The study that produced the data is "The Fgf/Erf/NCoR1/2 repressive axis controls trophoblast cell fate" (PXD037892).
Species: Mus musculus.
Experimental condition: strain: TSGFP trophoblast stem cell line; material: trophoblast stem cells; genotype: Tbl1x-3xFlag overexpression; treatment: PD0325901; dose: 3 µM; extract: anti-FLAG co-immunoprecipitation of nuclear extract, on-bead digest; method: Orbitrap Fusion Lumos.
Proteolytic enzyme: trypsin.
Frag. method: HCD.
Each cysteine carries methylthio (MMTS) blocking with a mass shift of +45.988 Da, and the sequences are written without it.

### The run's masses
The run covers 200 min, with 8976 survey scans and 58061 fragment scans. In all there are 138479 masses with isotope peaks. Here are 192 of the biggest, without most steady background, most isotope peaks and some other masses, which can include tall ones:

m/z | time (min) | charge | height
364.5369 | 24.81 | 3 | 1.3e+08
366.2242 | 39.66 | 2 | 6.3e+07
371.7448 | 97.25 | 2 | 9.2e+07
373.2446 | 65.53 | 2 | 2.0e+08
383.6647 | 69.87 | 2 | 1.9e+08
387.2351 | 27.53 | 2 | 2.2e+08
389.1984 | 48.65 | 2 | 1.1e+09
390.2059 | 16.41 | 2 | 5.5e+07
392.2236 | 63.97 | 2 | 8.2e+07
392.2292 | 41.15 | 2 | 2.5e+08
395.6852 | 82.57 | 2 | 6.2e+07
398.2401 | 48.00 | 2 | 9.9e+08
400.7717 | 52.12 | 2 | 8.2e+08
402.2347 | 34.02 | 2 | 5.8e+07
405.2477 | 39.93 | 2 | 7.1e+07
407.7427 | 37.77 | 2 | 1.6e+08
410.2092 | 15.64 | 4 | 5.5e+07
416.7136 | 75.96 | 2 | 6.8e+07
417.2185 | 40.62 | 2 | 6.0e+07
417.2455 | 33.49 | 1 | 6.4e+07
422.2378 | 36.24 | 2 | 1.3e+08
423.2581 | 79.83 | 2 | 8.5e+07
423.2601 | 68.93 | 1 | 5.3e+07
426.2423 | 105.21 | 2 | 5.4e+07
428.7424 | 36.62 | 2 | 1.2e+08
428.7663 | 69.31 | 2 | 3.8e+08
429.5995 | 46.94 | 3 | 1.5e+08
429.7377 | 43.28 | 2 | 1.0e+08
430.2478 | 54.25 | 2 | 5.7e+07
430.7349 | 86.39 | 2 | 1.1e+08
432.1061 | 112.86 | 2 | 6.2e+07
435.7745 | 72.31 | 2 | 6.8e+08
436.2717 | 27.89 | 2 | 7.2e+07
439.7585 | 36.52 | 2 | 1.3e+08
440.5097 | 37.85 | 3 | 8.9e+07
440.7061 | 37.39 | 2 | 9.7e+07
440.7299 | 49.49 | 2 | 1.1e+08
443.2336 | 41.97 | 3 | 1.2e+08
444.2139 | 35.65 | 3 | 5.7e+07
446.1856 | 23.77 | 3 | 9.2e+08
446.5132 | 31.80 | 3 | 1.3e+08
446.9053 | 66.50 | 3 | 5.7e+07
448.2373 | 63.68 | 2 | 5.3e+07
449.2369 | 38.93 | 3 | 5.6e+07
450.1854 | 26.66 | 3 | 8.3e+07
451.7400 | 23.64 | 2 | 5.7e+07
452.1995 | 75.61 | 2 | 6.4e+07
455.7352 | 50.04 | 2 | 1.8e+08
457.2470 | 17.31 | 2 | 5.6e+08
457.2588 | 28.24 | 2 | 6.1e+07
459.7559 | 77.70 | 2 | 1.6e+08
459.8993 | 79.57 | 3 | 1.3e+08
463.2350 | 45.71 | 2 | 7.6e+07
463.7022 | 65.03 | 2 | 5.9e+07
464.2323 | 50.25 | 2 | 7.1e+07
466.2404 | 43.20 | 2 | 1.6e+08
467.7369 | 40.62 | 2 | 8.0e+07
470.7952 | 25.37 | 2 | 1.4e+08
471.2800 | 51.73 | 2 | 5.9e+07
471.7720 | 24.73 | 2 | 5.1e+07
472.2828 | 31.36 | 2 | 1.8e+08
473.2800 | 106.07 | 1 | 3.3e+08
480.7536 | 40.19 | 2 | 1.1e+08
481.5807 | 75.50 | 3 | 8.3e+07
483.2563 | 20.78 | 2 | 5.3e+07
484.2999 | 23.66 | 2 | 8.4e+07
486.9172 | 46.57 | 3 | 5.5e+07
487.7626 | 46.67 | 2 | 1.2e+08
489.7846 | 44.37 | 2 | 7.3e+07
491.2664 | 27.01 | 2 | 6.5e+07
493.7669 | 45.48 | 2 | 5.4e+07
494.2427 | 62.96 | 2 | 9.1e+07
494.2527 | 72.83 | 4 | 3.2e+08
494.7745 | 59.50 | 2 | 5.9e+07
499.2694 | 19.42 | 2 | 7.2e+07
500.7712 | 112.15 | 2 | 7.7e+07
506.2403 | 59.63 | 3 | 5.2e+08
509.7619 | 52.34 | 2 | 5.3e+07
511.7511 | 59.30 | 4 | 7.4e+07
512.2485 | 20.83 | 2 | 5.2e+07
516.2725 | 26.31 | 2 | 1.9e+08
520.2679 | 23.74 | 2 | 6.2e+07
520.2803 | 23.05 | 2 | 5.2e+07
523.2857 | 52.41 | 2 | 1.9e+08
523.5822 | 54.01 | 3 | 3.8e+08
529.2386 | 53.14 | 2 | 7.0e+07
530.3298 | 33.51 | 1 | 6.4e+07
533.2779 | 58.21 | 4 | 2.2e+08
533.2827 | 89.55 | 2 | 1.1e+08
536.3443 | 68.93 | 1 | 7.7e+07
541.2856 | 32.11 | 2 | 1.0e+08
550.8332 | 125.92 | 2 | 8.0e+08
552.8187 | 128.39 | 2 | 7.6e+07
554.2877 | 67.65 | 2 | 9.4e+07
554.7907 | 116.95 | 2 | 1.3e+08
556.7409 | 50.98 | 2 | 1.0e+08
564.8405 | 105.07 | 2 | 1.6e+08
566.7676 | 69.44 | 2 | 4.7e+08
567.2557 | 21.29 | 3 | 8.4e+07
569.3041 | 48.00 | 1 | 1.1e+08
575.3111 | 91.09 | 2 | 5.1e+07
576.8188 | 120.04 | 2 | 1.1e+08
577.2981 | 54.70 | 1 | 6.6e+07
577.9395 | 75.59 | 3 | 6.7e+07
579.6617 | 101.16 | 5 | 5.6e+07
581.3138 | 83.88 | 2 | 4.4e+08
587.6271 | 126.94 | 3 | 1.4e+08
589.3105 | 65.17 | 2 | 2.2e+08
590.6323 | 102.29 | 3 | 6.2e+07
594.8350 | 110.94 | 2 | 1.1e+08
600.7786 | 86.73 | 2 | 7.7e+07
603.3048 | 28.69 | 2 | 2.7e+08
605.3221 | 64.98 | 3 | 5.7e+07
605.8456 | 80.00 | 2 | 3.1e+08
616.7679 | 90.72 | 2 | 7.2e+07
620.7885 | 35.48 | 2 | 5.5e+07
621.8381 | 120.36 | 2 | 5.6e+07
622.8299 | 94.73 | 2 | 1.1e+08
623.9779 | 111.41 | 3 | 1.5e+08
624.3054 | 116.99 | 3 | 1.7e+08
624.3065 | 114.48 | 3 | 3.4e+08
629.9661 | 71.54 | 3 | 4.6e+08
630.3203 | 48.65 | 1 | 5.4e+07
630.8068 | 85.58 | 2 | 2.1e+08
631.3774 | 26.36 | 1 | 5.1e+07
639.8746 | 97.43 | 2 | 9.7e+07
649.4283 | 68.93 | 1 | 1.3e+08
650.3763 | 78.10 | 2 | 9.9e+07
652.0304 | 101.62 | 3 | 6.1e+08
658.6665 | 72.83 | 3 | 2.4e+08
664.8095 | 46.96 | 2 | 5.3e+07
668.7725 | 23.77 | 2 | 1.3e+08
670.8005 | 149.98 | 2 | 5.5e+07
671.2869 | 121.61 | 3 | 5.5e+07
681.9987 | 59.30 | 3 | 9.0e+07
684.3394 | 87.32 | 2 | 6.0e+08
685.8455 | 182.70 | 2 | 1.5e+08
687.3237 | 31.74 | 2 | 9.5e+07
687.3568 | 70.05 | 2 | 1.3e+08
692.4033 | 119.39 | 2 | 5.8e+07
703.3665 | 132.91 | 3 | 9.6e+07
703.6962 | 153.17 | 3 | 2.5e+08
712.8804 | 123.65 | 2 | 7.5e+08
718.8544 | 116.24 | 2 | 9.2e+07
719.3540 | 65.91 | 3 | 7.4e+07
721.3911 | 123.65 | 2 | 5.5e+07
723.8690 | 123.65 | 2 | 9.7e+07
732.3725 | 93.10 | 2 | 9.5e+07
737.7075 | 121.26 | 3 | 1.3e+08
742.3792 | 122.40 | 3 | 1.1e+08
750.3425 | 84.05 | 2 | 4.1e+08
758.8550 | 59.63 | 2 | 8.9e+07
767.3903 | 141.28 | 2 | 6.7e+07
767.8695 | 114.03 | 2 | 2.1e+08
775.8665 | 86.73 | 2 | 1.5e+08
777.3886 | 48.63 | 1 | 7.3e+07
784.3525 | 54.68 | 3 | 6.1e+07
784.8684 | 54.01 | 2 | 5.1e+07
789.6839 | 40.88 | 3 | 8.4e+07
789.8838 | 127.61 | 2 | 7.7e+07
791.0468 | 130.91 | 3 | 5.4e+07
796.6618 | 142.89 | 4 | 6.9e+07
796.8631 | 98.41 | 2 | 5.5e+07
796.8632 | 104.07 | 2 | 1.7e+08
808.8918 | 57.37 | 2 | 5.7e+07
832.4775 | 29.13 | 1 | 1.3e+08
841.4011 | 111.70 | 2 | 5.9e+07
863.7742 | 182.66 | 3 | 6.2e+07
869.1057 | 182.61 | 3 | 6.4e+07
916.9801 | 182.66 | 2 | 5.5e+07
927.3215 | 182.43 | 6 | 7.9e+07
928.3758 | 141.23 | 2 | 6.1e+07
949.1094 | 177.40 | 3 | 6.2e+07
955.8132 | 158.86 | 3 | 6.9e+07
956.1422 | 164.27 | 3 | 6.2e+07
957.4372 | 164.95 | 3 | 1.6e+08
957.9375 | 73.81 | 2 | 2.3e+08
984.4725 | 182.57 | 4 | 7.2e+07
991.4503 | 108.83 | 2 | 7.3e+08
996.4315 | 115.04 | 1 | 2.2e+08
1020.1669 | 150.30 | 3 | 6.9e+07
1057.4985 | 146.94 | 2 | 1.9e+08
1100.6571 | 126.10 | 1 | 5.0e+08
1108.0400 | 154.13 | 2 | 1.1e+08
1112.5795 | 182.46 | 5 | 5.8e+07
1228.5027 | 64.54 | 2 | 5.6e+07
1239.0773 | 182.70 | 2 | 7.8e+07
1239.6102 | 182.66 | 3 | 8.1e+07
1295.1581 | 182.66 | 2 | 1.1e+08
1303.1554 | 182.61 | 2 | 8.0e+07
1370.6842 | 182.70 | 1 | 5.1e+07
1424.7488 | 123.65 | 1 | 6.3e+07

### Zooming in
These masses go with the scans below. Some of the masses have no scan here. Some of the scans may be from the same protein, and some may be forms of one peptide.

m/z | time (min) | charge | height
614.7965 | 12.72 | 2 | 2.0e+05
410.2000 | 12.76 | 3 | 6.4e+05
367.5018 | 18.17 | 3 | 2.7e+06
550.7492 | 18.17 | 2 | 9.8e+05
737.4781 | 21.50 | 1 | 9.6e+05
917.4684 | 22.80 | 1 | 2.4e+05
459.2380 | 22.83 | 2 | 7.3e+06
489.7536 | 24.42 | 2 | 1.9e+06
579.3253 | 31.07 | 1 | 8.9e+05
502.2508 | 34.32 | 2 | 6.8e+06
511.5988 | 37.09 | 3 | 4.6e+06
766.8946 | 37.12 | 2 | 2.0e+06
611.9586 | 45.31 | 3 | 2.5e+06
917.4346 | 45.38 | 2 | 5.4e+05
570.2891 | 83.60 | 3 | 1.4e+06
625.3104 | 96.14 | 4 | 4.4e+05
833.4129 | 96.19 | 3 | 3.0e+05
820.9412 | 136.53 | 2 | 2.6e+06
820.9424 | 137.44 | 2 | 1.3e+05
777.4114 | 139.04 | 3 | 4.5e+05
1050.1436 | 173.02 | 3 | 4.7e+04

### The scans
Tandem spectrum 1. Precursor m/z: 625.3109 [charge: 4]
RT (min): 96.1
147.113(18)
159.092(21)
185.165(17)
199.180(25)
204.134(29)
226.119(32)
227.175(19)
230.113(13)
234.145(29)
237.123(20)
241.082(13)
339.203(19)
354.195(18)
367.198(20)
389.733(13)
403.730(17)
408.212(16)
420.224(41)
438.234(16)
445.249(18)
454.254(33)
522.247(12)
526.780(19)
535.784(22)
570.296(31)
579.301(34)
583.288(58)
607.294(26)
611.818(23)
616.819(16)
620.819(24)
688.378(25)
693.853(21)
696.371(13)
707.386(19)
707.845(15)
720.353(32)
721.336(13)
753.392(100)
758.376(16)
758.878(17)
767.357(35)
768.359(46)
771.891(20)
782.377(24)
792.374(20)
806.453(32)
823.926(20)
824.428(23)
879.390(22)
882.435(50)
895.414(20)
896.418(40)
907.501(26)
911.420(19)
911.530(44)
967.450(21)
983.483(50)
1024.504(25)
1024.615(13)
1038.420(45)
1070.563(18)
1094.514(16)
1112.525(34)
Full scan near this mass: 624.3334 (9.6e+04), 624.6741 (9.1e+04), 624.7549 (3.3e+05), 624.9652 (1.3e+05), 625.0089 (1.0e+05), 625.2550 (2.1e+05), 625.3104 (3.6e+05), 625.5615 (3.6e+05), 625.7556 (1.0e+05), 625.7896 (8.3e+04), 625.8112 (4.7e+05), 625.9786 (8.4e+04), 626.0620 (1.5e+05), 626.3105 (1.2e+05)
Fragment annotation: 147.113 y1 | 159.092 imm. W | 230.113 int(TQ) | 234.145 y2 | 354.195 b6 2+ | 403.730 b7 2+ | 420.224 y3 | 445.249 b8-H2O 2+ | 454.254 b8 2+ | 526.780 b9-H2O 2+ | 535.784 b9 2+ | 570.296 b10-H2O 2+ | 579.301 b10 2+ | 583.288 y4 | 693.853 b12 2+ | 696.371 y5 | 707.386 b6 | 753.392 y6 | 758.376 b13 2+ | 758.878 b13 2+ isotope | 806.453 b7 | 882.435 y7 | 896.418 y15 2+ | 907.501 b8 | 983.483 y8 | 1070.563 b9 | 1094.514 y9-H2O | 1112.525 y9
Proposed sequence: KAQHELVTYSTQETEGIYWSK [near certain]
From: MORC family CW-type zinc finger protein 4 (Morc4, Q8BMD7)

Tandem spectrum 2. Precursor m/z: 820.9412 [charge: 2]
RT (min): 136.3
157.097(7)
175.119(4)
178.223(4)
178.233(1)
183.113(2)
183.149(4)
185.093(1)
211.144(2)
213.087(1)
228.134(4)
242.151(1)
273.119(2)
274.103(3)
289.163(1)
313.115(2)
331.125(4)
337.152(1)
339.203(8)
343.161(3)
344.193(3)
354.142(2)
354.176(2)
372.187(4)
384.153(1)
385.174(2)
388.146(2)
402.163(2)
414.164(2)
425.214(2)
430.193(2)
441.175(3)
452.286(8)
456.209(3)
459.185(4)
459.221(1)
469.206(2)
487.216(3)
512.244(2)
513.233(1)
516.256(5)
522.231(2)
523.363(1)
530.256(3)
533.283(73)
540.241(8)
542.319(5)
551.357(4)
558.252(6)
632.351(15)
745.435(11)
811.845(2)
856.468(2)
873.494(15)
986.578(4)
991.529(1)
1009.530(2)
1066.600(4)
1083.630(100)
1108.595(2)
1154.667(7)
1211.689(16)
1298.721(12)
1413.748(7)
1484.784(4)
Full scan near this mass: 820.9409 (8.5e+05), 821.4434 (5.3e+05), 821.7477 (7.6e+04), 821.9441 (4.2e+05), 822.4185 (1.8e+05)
Fragment annotation: 157.097 b2 | 175.119 y1 | 183.149 int(PI-CO) | 211.144 int(PI) | 228.134 b3 | 242.151 int(IQ) | 274.103 int(ADS) | 289.163 y2 | 331.125 int(ADSG) | 339.203 int(PIQ) | 343.161 b4 | 430.193 b5 | 452.286 int(PIQL) | 459.221 a6 | 469.206 b6-H2O | 487.216 b6 | 516.256 y4-NH3 | 530.256 a7 | 533.283 y4 | 540.241 b7-H2O | 542.319 y9 2+ | 551.357 int(PIQLV) | 558.252 b7 | 632.351 y5 | 745.435 y6 | 856.468 y7-NH3 | 873.494 y7 | 986.578 y8 | 991.529 b11-H2O | 1009.530 b11 | 1066.600 y9-NH3 | 1083.630 y9 | 1108.595 b12 | 1154.667 y10 | 1211.689 y11 | 1298.721 y12 | 1413.748 y13 | 1484.784 y14
Proposed sequence: GVADSGAPIQLVPFNR [near certain]
From: MORC family CW-type zinc finger protein 4 (Morc4, Q8BMD7)

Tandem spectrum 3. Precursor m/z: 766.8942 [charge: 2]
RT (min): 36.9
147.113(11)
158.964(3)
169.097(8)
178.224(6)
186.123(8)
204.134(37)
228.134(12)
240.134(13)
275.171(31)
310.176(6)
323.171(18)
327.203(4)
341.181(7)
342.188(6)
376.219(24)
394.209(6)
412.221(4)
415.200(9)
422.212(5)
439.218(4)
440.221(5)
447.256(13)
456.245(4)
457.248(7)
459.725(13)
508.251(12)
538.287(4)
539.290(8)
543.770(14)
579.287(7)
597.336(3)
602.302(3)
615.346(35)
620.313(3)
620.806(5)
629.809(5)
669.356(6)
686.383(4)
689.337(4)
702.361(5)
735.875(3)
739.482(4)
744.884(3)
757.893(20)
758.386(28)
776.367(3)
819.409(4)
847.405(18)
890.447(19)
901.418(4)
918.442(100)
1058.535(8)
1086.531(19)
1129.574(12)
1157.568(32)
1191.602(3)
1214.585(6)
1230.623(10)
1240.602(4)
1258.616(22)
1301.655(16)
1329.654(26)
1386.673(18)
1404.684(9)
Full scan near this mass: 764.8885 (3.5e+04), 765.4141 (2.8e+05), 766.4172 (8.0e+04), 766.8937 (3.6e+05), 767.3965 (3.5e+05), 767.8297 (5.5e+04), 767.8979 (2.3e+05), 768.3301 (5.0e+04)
Fragment annotation: 147.113 y1 | 169.097 int(AP) | 186.123 y2-H2O | 204.134 y2 | 240.134 int(AAP) | 275.171 y3 | 341.181 int(PAAT) | 342.188 b3 | 376.219 y4 | 412.221 int(PAATA) | 415.200 b8-H2O 2+ | 422.212 b4-NH3 | 447.256 y5 | 459.725 b9 2+ | 508.251 b10 2+ | 543.770 b11 2+ | 579.287 b12 2+ | 597.336 y7-H2O | 602.302 b5 | 615.346 y7 | 620.806 b13-H2O 2+ | 629.809 b13 2+ | 669.356 y8-NH3 | 686.383 y8 | 689.337 b6 | 757.893 precursor-H2O 2+ | 758.386 precursor-NH3 2+ | 776.367 b7 | 819.409 a8 | 847.405 b8 | 890.447 a9 | 901.418 b9-NH3 | 918.442 b9 | 1058.535 a11 | 1086.531 b11 | 1129.574 a12 | 1157.568 b12 | 1191.602 y13 | 1230.623 a13 | 1240.602 b13-H2O | 1258.616 b13 | 1301.655 a14 | 1329.654 b14 | 1386.673 b15
Proposed sequence: RANPYSSAAPAATAGK [near certain]
From: MORC family CW-type zinc finger protein 4 (Morc4, Q8BMD7)

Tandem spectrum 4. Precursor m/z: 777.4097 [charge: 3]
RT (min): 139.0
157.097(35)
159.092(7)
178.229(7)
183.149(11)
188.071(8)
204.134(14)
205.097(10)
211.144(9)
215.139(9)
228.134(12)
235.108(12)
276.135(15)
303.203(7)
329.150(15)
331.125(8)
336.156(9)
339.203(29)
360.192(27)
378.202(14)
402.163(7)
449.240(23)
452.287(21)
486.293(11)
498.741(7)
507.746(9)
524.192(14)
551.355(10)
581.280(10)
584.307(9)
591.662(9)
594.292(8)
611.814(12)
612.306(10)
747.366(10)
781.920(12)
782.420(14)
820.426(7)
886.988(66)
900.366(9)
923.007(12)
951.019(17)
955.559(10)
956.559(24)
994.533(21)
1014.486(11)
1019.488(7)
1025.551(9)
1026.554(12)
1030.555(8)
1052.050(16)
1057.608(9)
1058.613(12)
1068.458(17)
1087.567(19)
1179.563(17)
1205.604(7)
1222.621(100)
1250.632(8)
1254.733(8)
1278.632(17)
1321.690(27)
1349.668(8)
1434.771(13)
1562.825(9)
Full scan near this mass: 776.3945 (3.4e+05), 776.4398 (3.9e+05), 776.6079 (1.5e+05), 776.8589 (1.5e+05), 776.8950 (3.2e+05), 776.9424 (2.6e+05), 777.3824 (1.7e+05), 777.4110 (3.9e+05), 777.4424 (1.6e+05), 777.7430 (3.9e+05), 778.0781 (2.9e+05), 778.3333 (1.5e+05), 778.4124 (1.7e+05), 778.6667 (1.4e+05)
Against scan 2, the neutral mass is about 689.34 Da heavier. Shared peaks include that scan's b2 and b3. Moved by the same mass, divided by the ion's charge: that scan's y4 to 1222.621 (y10 here), y5 to 1321.690 (y11 here), y6 to 1434.771 (y12 here), y7 to 1562.825 (y13 here), y9 2+ to 886.988 (y15 2+ here).
Fragment annotation: 157.097 b2 | 183.149 int(PI-CO) | 204.134 y2 | 211.144 int(PI) | 228.134 b3 | 303.203 y3 | 331.125 int(ADSG) | 339.203 int(PIQ) | 452.287 int(PIQL) | 551.355 int(PIQLV) | 611.814 y10 2+ | 781.920 y13 2+ | 782.420 y13 2+ isotope | 886.988 y15 2+ | 951.019 y17 2+ | 994.533 y18 2+ | 1052.050 y19 2+ | 1087.567 y20 2+ | 1205.604 y10-NH3 | 1222.621 y10 | 1321.690 y11 | 1434.771 y12 | 1562.825 y13
Proposed sequence: GVADSGAPIQLVPFNREEFVGK [near certain]
From: MORC family CW-type zinc finger protein 4 (Morc4, Q8BMD7)

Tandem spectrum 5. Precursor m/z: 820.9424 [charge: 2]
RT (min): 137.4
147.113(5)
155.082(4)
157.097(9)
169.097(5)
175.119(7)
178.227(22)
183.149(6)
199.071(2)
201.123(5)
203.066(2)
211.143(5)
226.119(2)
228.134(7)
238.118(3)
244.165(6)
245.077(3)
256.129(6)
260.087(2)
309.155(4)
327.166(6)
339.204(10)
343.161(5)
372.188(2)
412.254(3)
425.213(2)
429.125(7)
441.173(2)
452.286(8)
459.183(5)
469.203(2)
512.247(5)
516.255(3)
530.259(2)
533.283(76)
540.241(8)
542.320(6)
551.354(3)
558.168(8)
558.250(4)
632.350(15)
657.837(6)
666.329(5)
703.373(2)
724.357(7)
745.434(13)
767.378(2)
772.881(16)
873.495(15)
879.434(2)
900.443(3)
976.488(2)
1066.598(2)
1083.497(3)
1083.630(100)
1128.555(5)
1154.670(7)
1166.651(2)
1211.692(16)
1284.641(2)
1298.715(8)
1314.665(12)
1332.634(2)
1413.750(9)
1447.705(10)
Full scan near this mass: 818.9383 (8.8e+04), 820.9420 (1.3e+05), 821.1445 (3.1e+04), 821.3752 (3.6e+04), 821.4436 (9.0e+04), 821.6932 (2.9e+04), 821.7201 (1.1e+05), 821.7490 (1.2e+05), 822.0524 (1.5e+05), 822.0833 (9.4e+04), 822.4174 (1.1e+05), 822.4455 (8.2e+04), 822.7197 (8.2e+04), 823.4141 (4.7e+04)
The same precursor as scan 2. Recurring here: that scan's y6, y7, y9, y9 2+, y10, y11, y12 and y13.
Fragment annotation: 157.097 b2 | 169.097 int(AP) | 175.119 y1 | 183.149 int(PI-CO) | 203.066 int(DS) | 211.143 int(PI) | 226.119 int(GAP) | 228.134 b3 | 260.087 int(DSG) | 339.204 int(PIQ) | 343.161 b4 | 452.286 int(PIQL) | 469.203 b6-H2O | 516.255 y4-NH3 | 530.259 a7 | 533.283 y4 | 540.241 b7-H2O | 542.320 y9 2+ | 551.354 int(PIQLV) | 558.250 b7 | 632.350 y5 | 745.434 y6 | 873.495 y7 | 1066.598 y9-NH3 | 1083.630 y9 | 1154.670 y10 | 1211.692 y11 | 1298.715 y12 | 1413.750 y13
Proposed sequence: GVADSGAPIQLVPFNR [near certain]
From: MORC family CW-type zinc finger protein 4 (Morc4, Q8BMD7)

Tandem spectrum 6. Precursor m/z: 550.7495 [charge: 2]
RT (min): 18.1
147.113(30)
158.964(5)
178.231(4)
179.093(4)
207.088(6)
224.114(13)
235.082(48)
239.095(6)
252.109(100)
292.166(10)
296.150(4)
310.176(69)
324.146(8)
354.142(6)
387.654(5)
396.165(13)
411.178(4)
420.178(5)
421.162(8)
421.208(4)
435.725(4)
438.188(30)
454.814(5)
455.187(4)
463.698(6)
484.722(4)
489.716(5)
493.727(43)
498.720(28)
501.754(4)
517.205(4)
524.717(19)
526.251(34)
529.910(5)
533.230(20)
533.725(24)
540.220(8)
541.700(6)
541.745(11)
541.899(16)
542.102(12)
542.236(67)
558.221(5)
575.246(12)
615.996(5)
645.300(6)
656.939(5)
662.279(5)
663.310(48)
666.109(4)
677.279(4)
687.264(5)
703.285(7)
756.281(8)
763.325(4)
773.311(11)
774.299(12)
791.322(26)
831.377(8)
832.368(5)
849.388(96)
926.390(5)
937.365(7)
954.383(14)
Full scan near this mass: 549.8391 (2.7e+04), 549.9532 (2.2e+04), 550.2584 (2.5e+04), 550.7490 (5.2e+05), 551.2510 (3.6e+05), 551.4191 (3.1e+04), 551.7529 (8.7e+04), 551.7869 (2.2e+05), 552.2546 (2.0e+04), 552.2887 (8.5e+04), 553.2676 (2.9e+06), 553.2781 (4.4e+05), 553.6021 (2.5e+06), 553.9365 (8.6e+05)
Fragment annotation: 147.113 y1 | 224.114 a2 | 235.082 b2-NH3 | 252.109 b2 | 292.166 y2-H2O | 296.150 int(HW-CO) | 310.176 y2 | 324.146 int(HW) | 354.142 int(HSE) | 387.654 b6-NH3 2+ | 396.165 b6 2+ | 411.178 int(WHS) | 420.178 b3-H2O | 421.162 b3-NH3 | 421.208 y3-H2O | 438.188 b3 | 484.722 y7-H2O 2+ | 493.727 y7 2+ | 517.205 int(HSEY) | 526.251 y4 | 540.220 int(WHSE) | 541.745 precursor-H2O 2+ | 542.236 precursor-NH3 2+ | 558.221 b4-NH3 | 575.246 b4 | 645.300 y5-H2O | 662.279 b5 | 663.310 y5 | 763.325 a6 | 773.311 b6-H2O | 774.299 b6-NH3 | 791.322 b6 | 831.377 y6-H2O | 832.368 y6-NH3 | 849.388 y6 | 926.390 a7 | 937.365 b7-NH3 | 954.383 b7
Proposed sequence: NHWHSEYK [near certain]
From: MORC family CW-type zinc finger protein 4 (Morc4, Q8BMD7)

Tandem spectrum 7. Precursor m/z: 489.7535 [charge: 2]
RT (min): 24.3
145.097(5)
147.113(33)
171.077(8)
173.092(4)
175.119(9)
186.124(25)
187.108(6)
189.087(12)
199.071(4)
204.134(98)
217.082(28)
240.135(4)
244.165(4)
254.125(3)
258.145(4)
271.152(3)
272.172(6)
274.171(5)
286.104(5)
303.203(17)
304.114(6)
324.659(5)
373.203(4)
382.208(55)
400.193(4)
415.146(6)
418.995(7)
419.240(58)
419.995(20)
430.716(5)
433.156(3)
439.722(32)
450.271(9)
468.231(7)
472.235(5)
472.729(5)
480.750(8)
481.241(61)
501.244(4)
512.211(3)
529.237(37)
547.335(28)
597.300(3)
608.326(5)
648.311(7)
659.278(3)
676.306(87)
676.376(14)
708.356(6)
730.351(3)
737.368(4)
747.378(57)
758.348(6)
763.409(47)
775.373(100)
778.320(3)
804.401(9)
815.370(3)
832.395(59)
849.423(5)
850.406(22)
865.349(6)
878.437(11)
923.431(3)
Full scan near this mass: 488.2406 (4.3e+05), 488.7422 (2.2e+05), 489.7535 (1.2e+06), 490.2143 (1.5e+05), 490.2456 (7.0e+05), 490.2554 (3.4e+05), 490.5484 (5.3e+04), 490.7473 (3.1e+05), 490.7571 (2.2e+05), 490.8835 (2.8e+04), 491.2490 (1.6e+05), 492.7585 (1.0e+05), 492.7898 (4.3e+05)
Fragment annotation: 147.113 y1 | 186.124 y2-H2O | 187.108 y2-NH3 | 204.134 y2 | 254.125 b2-NH3 | 271.152 b2 | 303.203 y3 | 400.193 b3 | 450.271 y4 | 480.750 precursor-H2O 2+ | 481.241 precursor-NH3 2+ | 501.244 a4 | 512.211 b4-NH3 | 529.237 b4 | 648.311 a5 | 659.278 b5-NH3 | 676.306 b5 | 708.356 y6 | 747.378 a6 | 758.348 b6-NH3 | 775.373 b6 | 804.401 a7 | 815.370 b7-NH3 | 832.395 b7
Proposed sequence: NREEFVGK [near certain]
From: MORC family CW-type zinc finger protein 4 (Morc4, Q8BMD7)

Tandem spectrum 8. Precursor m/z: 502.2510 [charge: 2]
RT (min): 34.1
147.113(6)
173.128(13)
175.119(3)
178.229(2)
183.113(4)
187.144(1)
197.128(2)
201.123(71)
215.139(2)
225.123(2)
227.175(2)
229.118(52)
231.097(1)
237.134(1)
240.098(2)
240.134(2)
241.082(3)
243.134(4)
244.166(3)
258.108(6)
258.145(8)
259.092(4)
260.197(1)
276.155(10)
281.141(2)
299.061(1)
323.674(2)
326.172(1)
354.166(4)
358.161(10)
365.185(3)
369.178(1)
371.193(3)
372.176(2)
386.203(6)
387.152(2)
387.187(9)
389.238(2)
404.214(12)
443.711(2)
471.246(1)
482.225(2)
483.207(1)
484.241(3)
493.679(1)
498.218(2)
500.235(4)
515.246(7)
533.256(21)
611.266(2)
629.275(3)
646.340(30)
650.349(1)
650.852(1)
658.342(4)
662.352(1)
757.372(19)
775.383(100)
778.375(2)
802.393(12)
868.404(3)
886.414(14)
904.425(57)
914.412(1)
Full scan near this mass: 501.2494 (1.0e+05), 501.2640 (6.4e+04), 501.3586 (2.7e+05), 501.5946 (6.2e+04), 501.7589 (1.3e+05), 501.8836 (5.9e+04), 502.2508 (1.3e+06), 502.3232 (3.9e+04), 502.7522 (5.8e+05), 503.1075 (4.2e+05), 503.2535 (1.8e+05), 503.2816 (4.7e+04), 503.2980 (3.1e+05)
Fragment annotation: 147.113 y1 | 201.123 a2 | 215.139 int(EL-CO) | 225.123 int(EL-H2O) | 229.118 b2 | 231.097 int(EE-CO) | 240.098 int(EQ-H2O) | 241.082 int(EE-H2O) | 243.134 int(EL) | 258.108 int(EQ) | 258.145 y2-H2O | 259.092 int(EE) | 276.155 y2 | 323.674 y5 2+ | 354.166 int(EEL-H2O) | 358.161 b3 | 371.193 int(LEQ) | 372.176 int(EEL) | 386.203 y3-H2O | 387.152 int(EQE) | 387.187 y3-NH3 | 404.214 y3 | 443.711 y7-H2O 2+ | 471.246 b4 | 500.235 int(ELEQ) | 515.246 y4-H2O | 533.256 y4 | 646.340 y5 | 757.372 y6-H2O | 775.383 y6 | 886.414 y7-H2O | 904.425 y7
Proposed sequence: VEELEQEK [near certain]
From: MORC family CW-type zinc finger protein 4 (Morc4, Q8BMD7)

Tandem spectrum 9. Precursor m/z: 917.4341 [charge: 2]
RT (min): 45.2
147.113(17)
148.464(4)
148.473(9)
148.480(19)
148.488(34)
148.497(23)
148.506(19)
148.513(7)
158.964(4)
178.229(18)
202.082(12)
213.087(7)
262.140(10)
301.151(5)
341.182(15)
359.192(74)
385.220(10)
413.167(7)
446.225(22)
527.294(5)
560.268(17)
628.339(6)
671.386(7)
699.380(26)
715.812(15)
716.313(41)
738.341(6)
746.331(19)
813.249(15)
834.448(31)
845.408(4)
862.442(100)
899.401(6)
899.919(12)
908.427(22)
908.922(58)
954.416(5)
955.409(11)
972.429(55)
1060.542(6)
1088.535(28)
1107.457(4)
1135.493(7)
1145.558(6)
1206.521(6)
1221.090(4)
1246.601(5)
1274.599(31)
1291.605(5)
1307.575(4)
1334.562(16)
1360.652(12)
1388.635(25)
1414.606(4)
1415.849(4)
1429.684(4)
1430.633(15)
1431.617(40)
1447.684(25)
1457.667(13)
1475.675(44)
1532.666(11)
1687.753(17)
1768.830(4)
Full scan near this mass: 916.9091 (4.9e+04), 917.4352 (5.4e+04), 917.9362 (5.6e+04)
Fragment annotation: 147.113 y1 | 202.082 int(NS) | 213.087 int(PD) | 262.140 y2 | 341.182 y3-H2O | 359.192 y3 | 385.220 b3 | 413.167 int(PEGE) | 446.225 y4 | 527.294 b5 | 560.268 y5 | 628.339 b6 | 671.386 a7 | 699.380 b7 | 738.341 b14 2+ | 746.331 y7 | 834.448 a8 | 845.408 b8-NH3 | 862.442 b8 | 908.427 precursor-H2O 2+ | 908.922 precursor-NH3 2+ | 954.416 y9-H2O | 955.409 y9-NH3 | 972.429 y9 | 1060.542 a10 | 1088.535 b10 | 1135.493 y10 | 1145.558 b11 | 1206.521 y11 | 1246.601 a12 | 1274.599 b12 | 1307.575 y12 | 1360.652 a13 | 1388.635 b13 | 1447.684 a14 | 1457.667 b14-H2O | 1475.675 b14 | 1687.753 b16
Proposed sequence: RVEAATAYPEGENSPDK [near certain]
From: MORC family CW-type zinc finger protein 4 (Morc4, Q8BMD7)

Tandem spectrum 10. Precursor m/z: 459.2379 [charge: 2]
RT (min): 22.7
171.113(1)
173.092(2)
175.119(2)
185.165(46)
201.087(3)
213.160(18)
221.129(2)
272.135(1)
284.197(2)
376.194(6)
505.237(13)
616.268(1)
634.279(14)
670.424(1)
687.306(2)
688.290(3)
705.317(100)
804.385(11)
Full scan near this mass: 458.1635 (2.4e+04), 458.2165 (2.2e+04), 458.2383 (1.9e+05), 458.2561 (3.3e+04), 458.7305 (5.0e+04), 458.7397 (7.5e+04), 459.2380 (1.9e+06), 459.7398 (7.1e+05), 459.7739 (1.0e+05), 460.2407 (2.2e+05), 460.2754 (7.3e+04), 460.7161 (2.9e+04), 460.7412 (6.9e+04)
Fragment annotation: 171.113 int(VA) | 173.092 int(AE-CO) | 175.119 y1 | 185.165 a2 | 201.087 int(AE) | 213.160 b2 | 272.135 y2-NH3 | 284.197 b3 | 376.194 y3 | 505.237 y4 | 616.268 y5-H2O | 634.279 y5 | 687.306 y6-H2O | 688.290 y6-NH3 | 705.317 y6 | 804.385 y7
Proposed sequence: LVAEESNR [near certain]
From: MORC family CW-type zinc finger protein 4 (Morc4, Q8BMD7)

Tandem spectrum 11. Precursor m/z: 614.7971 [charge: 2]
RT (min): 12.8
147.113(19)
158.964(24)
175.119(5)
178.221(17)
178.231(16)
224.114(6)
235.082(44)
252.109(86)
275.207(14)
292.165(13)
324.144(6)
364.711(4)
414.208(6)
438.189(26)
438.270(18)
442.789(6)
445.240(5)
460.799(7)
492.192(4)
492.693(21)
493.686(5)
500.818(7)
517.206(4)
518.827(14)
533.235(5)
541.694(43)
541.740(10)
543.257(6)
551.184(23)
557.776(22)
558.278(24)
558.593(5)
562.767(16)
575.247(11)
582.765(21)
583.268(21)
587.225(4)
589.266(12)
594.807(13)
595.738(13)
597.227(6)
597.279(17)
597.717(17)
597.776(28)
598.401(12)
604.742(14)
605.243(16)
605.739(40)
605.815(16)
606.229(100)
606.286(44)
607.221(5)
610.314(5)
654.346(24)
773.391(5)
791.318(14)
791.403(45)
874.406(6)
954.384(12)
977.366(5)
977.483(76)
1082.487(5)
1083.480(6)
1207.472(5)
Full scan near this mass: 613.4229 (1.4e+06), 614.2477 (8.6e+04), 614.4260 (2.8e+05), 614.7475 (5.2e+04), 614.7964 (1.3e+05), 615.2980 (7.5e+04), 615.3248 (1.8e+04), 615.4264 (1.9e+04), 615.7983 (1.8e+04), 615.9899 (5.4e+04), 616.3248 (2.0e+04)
Relative to scan 6, the neutral mass is about 128.10 Da heavier. Shared peaks include scan 6's b2, b3, b4, b6, b7 and y1. Shifted by that mass, divided by the ion's charge: that scan's y2 to 438.270 (y3 here), y4 to 654.346 (y5 here), y5 to 791.403 (y6 here), y6 to 977.483 (y7 here), y7 2+ to 557.776 (y8 2+ here).
Fragment annotation: 147.113 y1 | 224.114 a2 | 235.082 b2-NH3 | 252.109 b2 | 275.207 y2 | 292.165 int(YK) | 324.144 int(HW) | 438.189 b3 | 438.270 y3 | 517.206 int(HSEY) | 533.235 b8-NH3 2+ | 541.740 b8 2+ | 557.776 y8 2+ | 558.278 y8 2+ isotope | 575.247 b4 | 606.286 precursor-NH3 2+ | 654.346 y5 | 773.391 y6-H2O | 791.318 b6 | 791.403 y6 | 954.384 b7 | 977.483 y7 | 1082.487 b8
Proposed sequence: NHWHSEYKK [near certain]
From: MORC family CW-type zinc finger protein 4 (Morc4, Q8BMD7)

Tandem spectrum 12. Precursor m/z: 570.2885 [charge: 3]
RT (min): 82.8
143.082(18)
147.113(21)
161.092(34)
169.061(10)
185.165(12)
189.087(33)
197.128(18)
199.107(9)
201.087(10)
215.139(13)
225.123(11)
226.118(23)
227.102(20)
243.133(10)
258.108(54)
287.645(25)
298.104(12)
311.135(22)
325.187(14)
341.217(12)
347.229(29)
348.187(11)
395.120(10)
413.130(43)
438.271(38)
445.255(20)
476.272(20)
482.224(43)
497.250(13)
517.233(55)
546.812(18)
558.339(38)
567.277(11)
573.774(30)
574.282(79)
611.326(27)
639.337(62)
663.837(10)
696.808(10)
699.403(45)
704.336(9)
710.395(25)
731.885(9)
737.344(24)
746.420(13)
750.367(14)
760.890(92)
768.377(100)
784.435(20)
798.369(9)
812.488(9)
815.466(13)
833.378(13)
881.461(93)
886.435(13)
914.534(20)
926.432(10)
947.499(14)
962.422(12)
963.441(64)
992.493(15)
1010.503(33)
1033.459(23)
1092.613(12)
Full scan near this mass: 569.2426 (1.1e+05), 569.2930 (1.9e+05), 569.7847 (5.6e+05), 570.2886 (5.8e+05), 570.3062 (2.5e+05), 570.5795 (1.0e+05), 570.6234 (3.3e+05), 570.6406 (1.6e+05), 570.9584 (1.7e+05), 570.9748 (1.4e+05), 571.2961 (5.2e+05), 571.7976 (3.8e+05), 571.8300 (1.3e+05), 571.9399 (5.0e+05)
Fragment annotation: 147.113 y1 | 161.092 a2 | 189.087 b2 | 287.645 y5 2+ | 348.187 y3 | 445.255 int(PPHL) | 482.224 y8 2+ | 558.339 int(PPHLI) | 574.282 y5 | 663.837 y11 2+ | 737.344 y6 | 746.420 b7 | 760.890 y13 2+ | 963.441 y8
Proposed sequence: STPPHLIPEYPESNK [near certain]
From: MORC family CW-type zinc finger protein 4 (Morc4, Q8BMD7)
Probably mixed in: EGEDMIAEEHFGSEK, charge 3, m/z 569.91; its peaks: 567.277 y5 | 704.336 y6 | 833.378 y7 | 962.422 y8 | 1033.459 y9

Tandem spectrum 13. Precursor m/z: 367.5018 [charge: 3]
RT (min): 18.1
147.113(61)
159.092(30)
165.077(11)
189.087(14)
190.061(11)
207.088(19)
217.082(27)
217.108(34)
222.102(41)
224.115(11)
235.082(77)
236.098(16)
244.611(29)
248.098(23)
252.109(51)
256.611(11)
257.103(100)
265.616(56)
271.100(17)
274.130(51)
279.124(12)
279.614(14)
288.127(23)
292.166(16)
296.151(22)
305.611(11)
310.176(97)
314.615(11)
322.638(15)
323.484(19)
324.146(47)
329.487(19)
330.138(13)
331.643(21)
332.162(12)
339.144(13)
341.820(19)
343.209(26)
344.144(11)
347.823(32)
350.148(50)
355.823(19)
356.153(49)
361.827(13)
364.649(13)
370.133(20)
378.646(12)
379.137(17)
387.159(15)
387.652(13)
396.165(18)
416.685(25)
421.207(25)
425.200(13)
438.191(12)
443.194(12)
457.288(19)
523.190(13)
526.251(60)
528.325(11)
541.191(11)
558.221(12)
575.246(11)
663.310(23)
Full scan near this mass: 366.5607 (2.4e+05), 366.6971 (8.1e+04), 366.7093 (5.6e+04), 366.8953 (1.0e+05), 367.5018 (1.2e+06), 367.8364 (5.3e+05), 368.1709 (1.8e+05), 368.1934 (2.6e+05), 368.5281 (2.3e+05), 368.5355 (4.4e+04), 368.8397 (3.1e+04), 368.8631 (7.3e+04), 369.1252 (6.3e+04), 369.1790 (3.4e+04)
The same neutral mass as scan 6, at another charge and at about the same time. Shared peaks include that scan's b2, b3, b4, b6 2+, y1, y2, y4 and y5.
Fragment annotation: 147.113 y1 | 159.092 imm. W | 189.087 int(SE-CO) | 217.082 int(SE) | 224.115 a2 | 235.082 b2-NH3 | 252.109 b2 | 279.124 b4-H2O 2+ | 279.614 b4-NH3 2+ | 288.127 b4 2+ | 292.166 y2-H2O | 296.151 int(HW-CO) | 310.176 y2 | 322.638 b5-H2O 2+ | 324.146 int(HW) | 329.487 y7 3+ | 331.643 b5 2+ | 332.162 y5 2+ | 361.827 precursor-NH3 3+ | 387.159 b6-H2O 2+ | 387.652 b6-NH3 2+ | 396.165 b6 2+ | 416.685 y6-NH3 2+ | 421.207 y3-H2O | 425.200 y6 2+ | 438.191 b3 | 526.251 y4 | 558.221 b4-NH3 | 575.246 b4 | 663.310 y5
Proposed sequence: NHWHSEYK [near certain]
From: MORC family CW-type zinc finger protein 4 (Morc4, Q8BMD7)

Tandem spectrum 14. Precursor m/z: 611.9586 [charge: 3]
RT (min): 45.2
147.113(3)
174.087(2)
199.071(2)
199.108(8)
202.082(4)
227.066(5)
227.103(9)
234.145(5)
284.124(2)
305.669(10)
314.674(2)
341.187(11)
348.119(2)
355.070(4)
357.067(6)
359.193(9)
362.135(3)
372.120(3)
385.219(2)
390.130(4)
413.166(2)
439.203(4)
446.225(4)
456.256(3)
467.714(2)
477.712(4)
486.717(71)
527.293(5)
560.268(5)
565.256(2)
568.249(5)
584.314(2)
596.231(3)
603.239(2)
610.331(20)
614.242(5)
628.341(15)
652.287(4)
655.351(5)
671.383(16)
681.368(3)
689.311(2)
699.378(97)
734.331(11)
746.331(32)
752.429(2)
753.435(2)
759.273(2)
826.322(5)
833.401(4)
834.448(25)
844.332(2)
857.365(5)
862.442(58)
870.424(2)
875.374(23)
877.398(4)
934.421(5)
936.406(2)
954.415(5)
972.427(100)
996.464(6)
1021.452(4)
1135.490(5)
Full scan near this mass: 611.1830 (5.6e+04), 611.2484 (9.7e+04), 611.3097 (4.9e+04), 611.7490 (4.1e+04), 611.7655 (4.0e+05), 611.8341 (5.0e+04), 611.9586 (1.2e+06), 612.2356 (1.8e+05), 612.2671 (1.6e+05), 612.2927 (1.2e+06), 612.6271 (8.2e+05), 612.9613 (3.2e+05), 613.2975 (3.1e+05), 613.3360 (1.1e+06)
The same neutral mass as scan 9, at another charge and at about the same time. Shared peaks include that scan's b8, y1, y3, y4, y5, y7, y9 and y10.
Fragment annotation: 147.113 y1 | 199.108 int(PE-CO) | 227.103 int(PE) | 284.124 int(PEG) | 305.669 b6-H2O 2+ | 314.674 b6 2+ | 359.193 y3 | 385.219 b3 | 413.166 int(PEGE) | 446.225 y4 | 456.256 b4 | 477.712 y9-H2O 2+ | 486.717 y9 2+ | 527.293 b5 | 560.268 y5 | 568.249 y10 2+ | 610.331 b6-H2O | 614.242 int(PEGENS) | 628.341 b6 | 671.383 a7 | 681.368 b7-H2O | 689.311 y6 | 699.378 b7 | 746.331 y7 | 834.448 a8 | 857.365 y8-H2O | 862.442 b8 | 875.374 y8 | 954.415 y9-H2O | 972.427 y9 | 1135.490 y10
Proposed sequence: RVEAATAYPEGENSPDK [near certain]
From: MORC family CW-type zinc finger protein 4 (Morc4, Q8BMD7)
Probably mixed in: NSSGPQSGWM(ox)R, charge 2, m/z 611.77; its peaks: 202.082 b2 | 565.256 y4 | 652.287 y5 | 877.398 y7 | 934.421 y8 | 1021.452 y9

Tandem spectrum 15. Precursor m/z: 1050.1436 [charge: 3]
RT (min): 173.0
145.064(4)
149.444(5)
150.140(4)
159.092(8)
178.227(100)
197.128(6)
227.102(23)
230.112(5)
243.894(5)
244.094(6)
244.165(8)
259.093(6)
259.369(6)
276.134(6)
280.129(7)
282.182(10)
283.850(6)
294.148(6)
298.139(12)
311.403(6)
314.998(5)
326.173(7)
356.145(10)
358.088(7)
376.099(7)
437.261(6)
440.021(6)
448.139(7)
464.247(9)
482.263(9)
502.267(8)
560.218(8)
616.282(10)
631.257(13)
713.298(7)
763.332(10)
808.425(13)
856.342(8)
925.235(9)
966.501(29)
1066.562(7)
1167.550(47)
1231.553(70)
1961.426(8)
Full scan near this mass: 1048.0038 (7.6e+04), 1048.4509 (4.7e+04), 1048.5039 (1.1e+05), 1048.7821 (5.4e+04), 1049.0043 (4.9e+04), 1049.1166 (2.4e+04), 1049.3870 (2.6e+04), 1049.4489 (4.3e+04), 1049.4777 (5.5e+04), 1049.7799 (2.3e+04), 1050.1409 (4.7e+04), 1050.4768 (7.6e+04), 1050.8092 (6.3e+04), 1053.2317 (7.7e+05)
Fragment annotation: 244.165 y2 | 280.129 b3-H2O | 282.182 int(PAL) | 298.139 b3 | 356.145 int(PEE) | 464.247 b5-H2O | 482.263 b5 | 616.282 y10 2+ | 631.257 b6 | 713.298 int(PEELED) | 763.332 y6 | 1167.550 y10-CH4SO | 1231.553 y10
Proposed sequence: EAPALCPGSQDQDQGFLLPEELEDQM(ox)PK as its M+1 isotope [toss-up]
From: MORC family CW-type zinc finger protein 4 (Morc4, Q8BMD7), if the peptide is right

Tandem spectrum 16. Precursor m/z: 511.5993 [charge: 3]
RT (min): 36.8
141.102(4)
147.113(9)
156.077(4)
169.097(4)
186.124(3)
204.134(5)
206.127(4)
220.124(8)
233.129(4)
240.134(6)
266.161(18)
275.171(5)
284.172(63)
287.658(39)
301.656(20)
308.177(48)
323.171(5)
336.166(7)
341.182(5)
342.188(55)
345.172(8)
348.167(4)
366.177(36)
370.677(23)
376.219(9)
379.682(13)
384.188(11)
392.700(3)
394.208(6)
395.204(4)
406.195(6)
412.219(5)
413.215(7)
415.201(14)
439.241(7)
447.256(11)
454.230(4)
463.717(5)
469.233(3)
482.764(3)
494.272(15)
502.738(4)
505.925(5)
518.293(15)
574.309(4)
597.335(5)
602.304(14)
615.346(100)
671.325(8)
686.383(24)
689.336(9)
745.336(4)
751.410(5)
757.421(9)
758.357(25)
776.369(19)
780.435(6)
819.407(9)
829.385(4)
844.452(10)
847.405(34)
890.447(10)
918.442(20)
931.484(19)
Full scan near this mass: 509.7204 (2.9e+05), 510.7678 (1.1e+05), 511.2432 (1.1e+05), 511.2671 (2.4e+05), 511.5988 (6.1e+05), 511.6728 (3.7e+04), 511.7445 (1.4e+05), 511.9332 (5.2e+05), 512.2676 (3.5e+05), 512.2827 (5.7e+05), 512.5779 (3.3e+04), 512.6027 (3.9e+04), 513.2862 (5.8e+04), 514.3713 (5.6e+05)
The same neutral mass as scan 3, at another charge and at about the same time. Recurring here: that scan's b9, y1, y2, y3, y4, y5, y7 and y8.
Fragment annotation: 141.102 int(AP-CO) | 147.113 y1 | 169.097 int(AP) | 186.124 y2-H2O | 204.134 y2 | 220.124 b4 2+ | 240.134 int(AAP) | 275.171 y3 | 301.656 b5 2+ | 308.177 y7 2+ | 336.166 b6-H2O 2+ | 341.182 int(PAAT) | 342.188 b3 | 345.172 b6 2+ | 376.219 y4 | 379.682 b7-H2O 2+ | 412.219 int(PAATA) | 415.201 b8-H2O 2+ | 439.241 b4 | 447.256 y5 | 505.925 precursor-NH3 3+ | 518.293 y6 | 574.309 a5 | 597.335 y7-H2O | 602.304 b5 | 615.346 y7 | 671.325 b6-H2O | 686.383 y8 | 689.336 b6 | 757.421 y9 | 758.357 b7-H2O | 776.369 b7 | 819.407 a8 | 844.452 y10 | 847.405 b8 | 890.447 a9 | 918.442 b9 | 931.484 y11
Proposed sequence: RANPYSSAAPAATAGK [near certain]
From: MORC family CW-type zinc finger protein 4 (Morc4, Q8BMD7)

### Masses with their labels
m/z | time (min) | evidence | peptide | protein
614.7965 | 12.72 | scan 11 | NHWHSEYKK | Morc4
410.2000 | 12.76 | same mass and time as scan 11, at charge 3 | NHWHSEYKK | Morc4
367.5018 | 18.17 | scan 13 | NHWHSEYK | Morc4
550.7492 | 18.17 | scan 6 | NHWHSEYK | Morc4
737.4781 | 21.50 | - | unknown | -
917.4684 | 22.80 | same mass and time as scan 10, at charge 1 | LVAEESNR | Morc4
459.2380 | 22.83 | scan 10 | LVAEESNR | Morc4
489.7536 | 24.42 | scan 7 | NREEFVGK | Morc4
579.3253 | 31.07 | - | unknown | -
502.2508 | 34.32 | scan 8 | VEELEQEK | Morc4
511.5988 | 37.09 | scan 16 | RANPYSSAAPAATAGK | Morc4
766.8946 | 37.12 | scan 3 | RANPYSSAAPAATAGK | Morc4
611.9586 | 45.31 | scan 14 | RVEAATAYPEGENSPDK | Morc4
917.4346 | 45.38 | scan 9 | RVEAATAYPEGENSPDK | Morc4
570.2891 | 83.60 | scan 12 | STPPHLIPEYPESNK | Morc4
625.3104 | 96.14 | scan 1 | KAQHELVTYSTQETEGIYWSK | Morc4
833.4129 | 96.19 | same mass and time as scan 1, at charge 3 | KAQHELVTYSTQETEGIYWSK | Morc4
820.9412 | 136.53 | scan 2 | GVADSGAPIQLVPFNR | Morc4
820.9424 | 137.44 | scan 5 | GVADSGAPIQLVPFNR | Morc4
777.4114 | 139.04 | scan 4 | GVADSGAPIQLVPFNREEFVGK | Morc4
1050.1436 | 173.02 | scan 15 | EAPALCPGSQDQDQGFLLPEELEDQM(ox)PK as its M+1 isotope (uncertain) | Morc4, if the peptide is right

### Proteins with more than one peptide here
- Scans 1, 2, 3, 4, 5, 6, 7, 8, 9, 10, 11, 12, 13, 14 and 16: 11 peptides of MORC family CW-type zinc finger protein 4 (Morc4, Q8BMD7). These scans cover residues 593-609, 615-629, 664-671, 694-715, 724-739 and 784-820 of its 928 residues. Scan 15 may belong here too.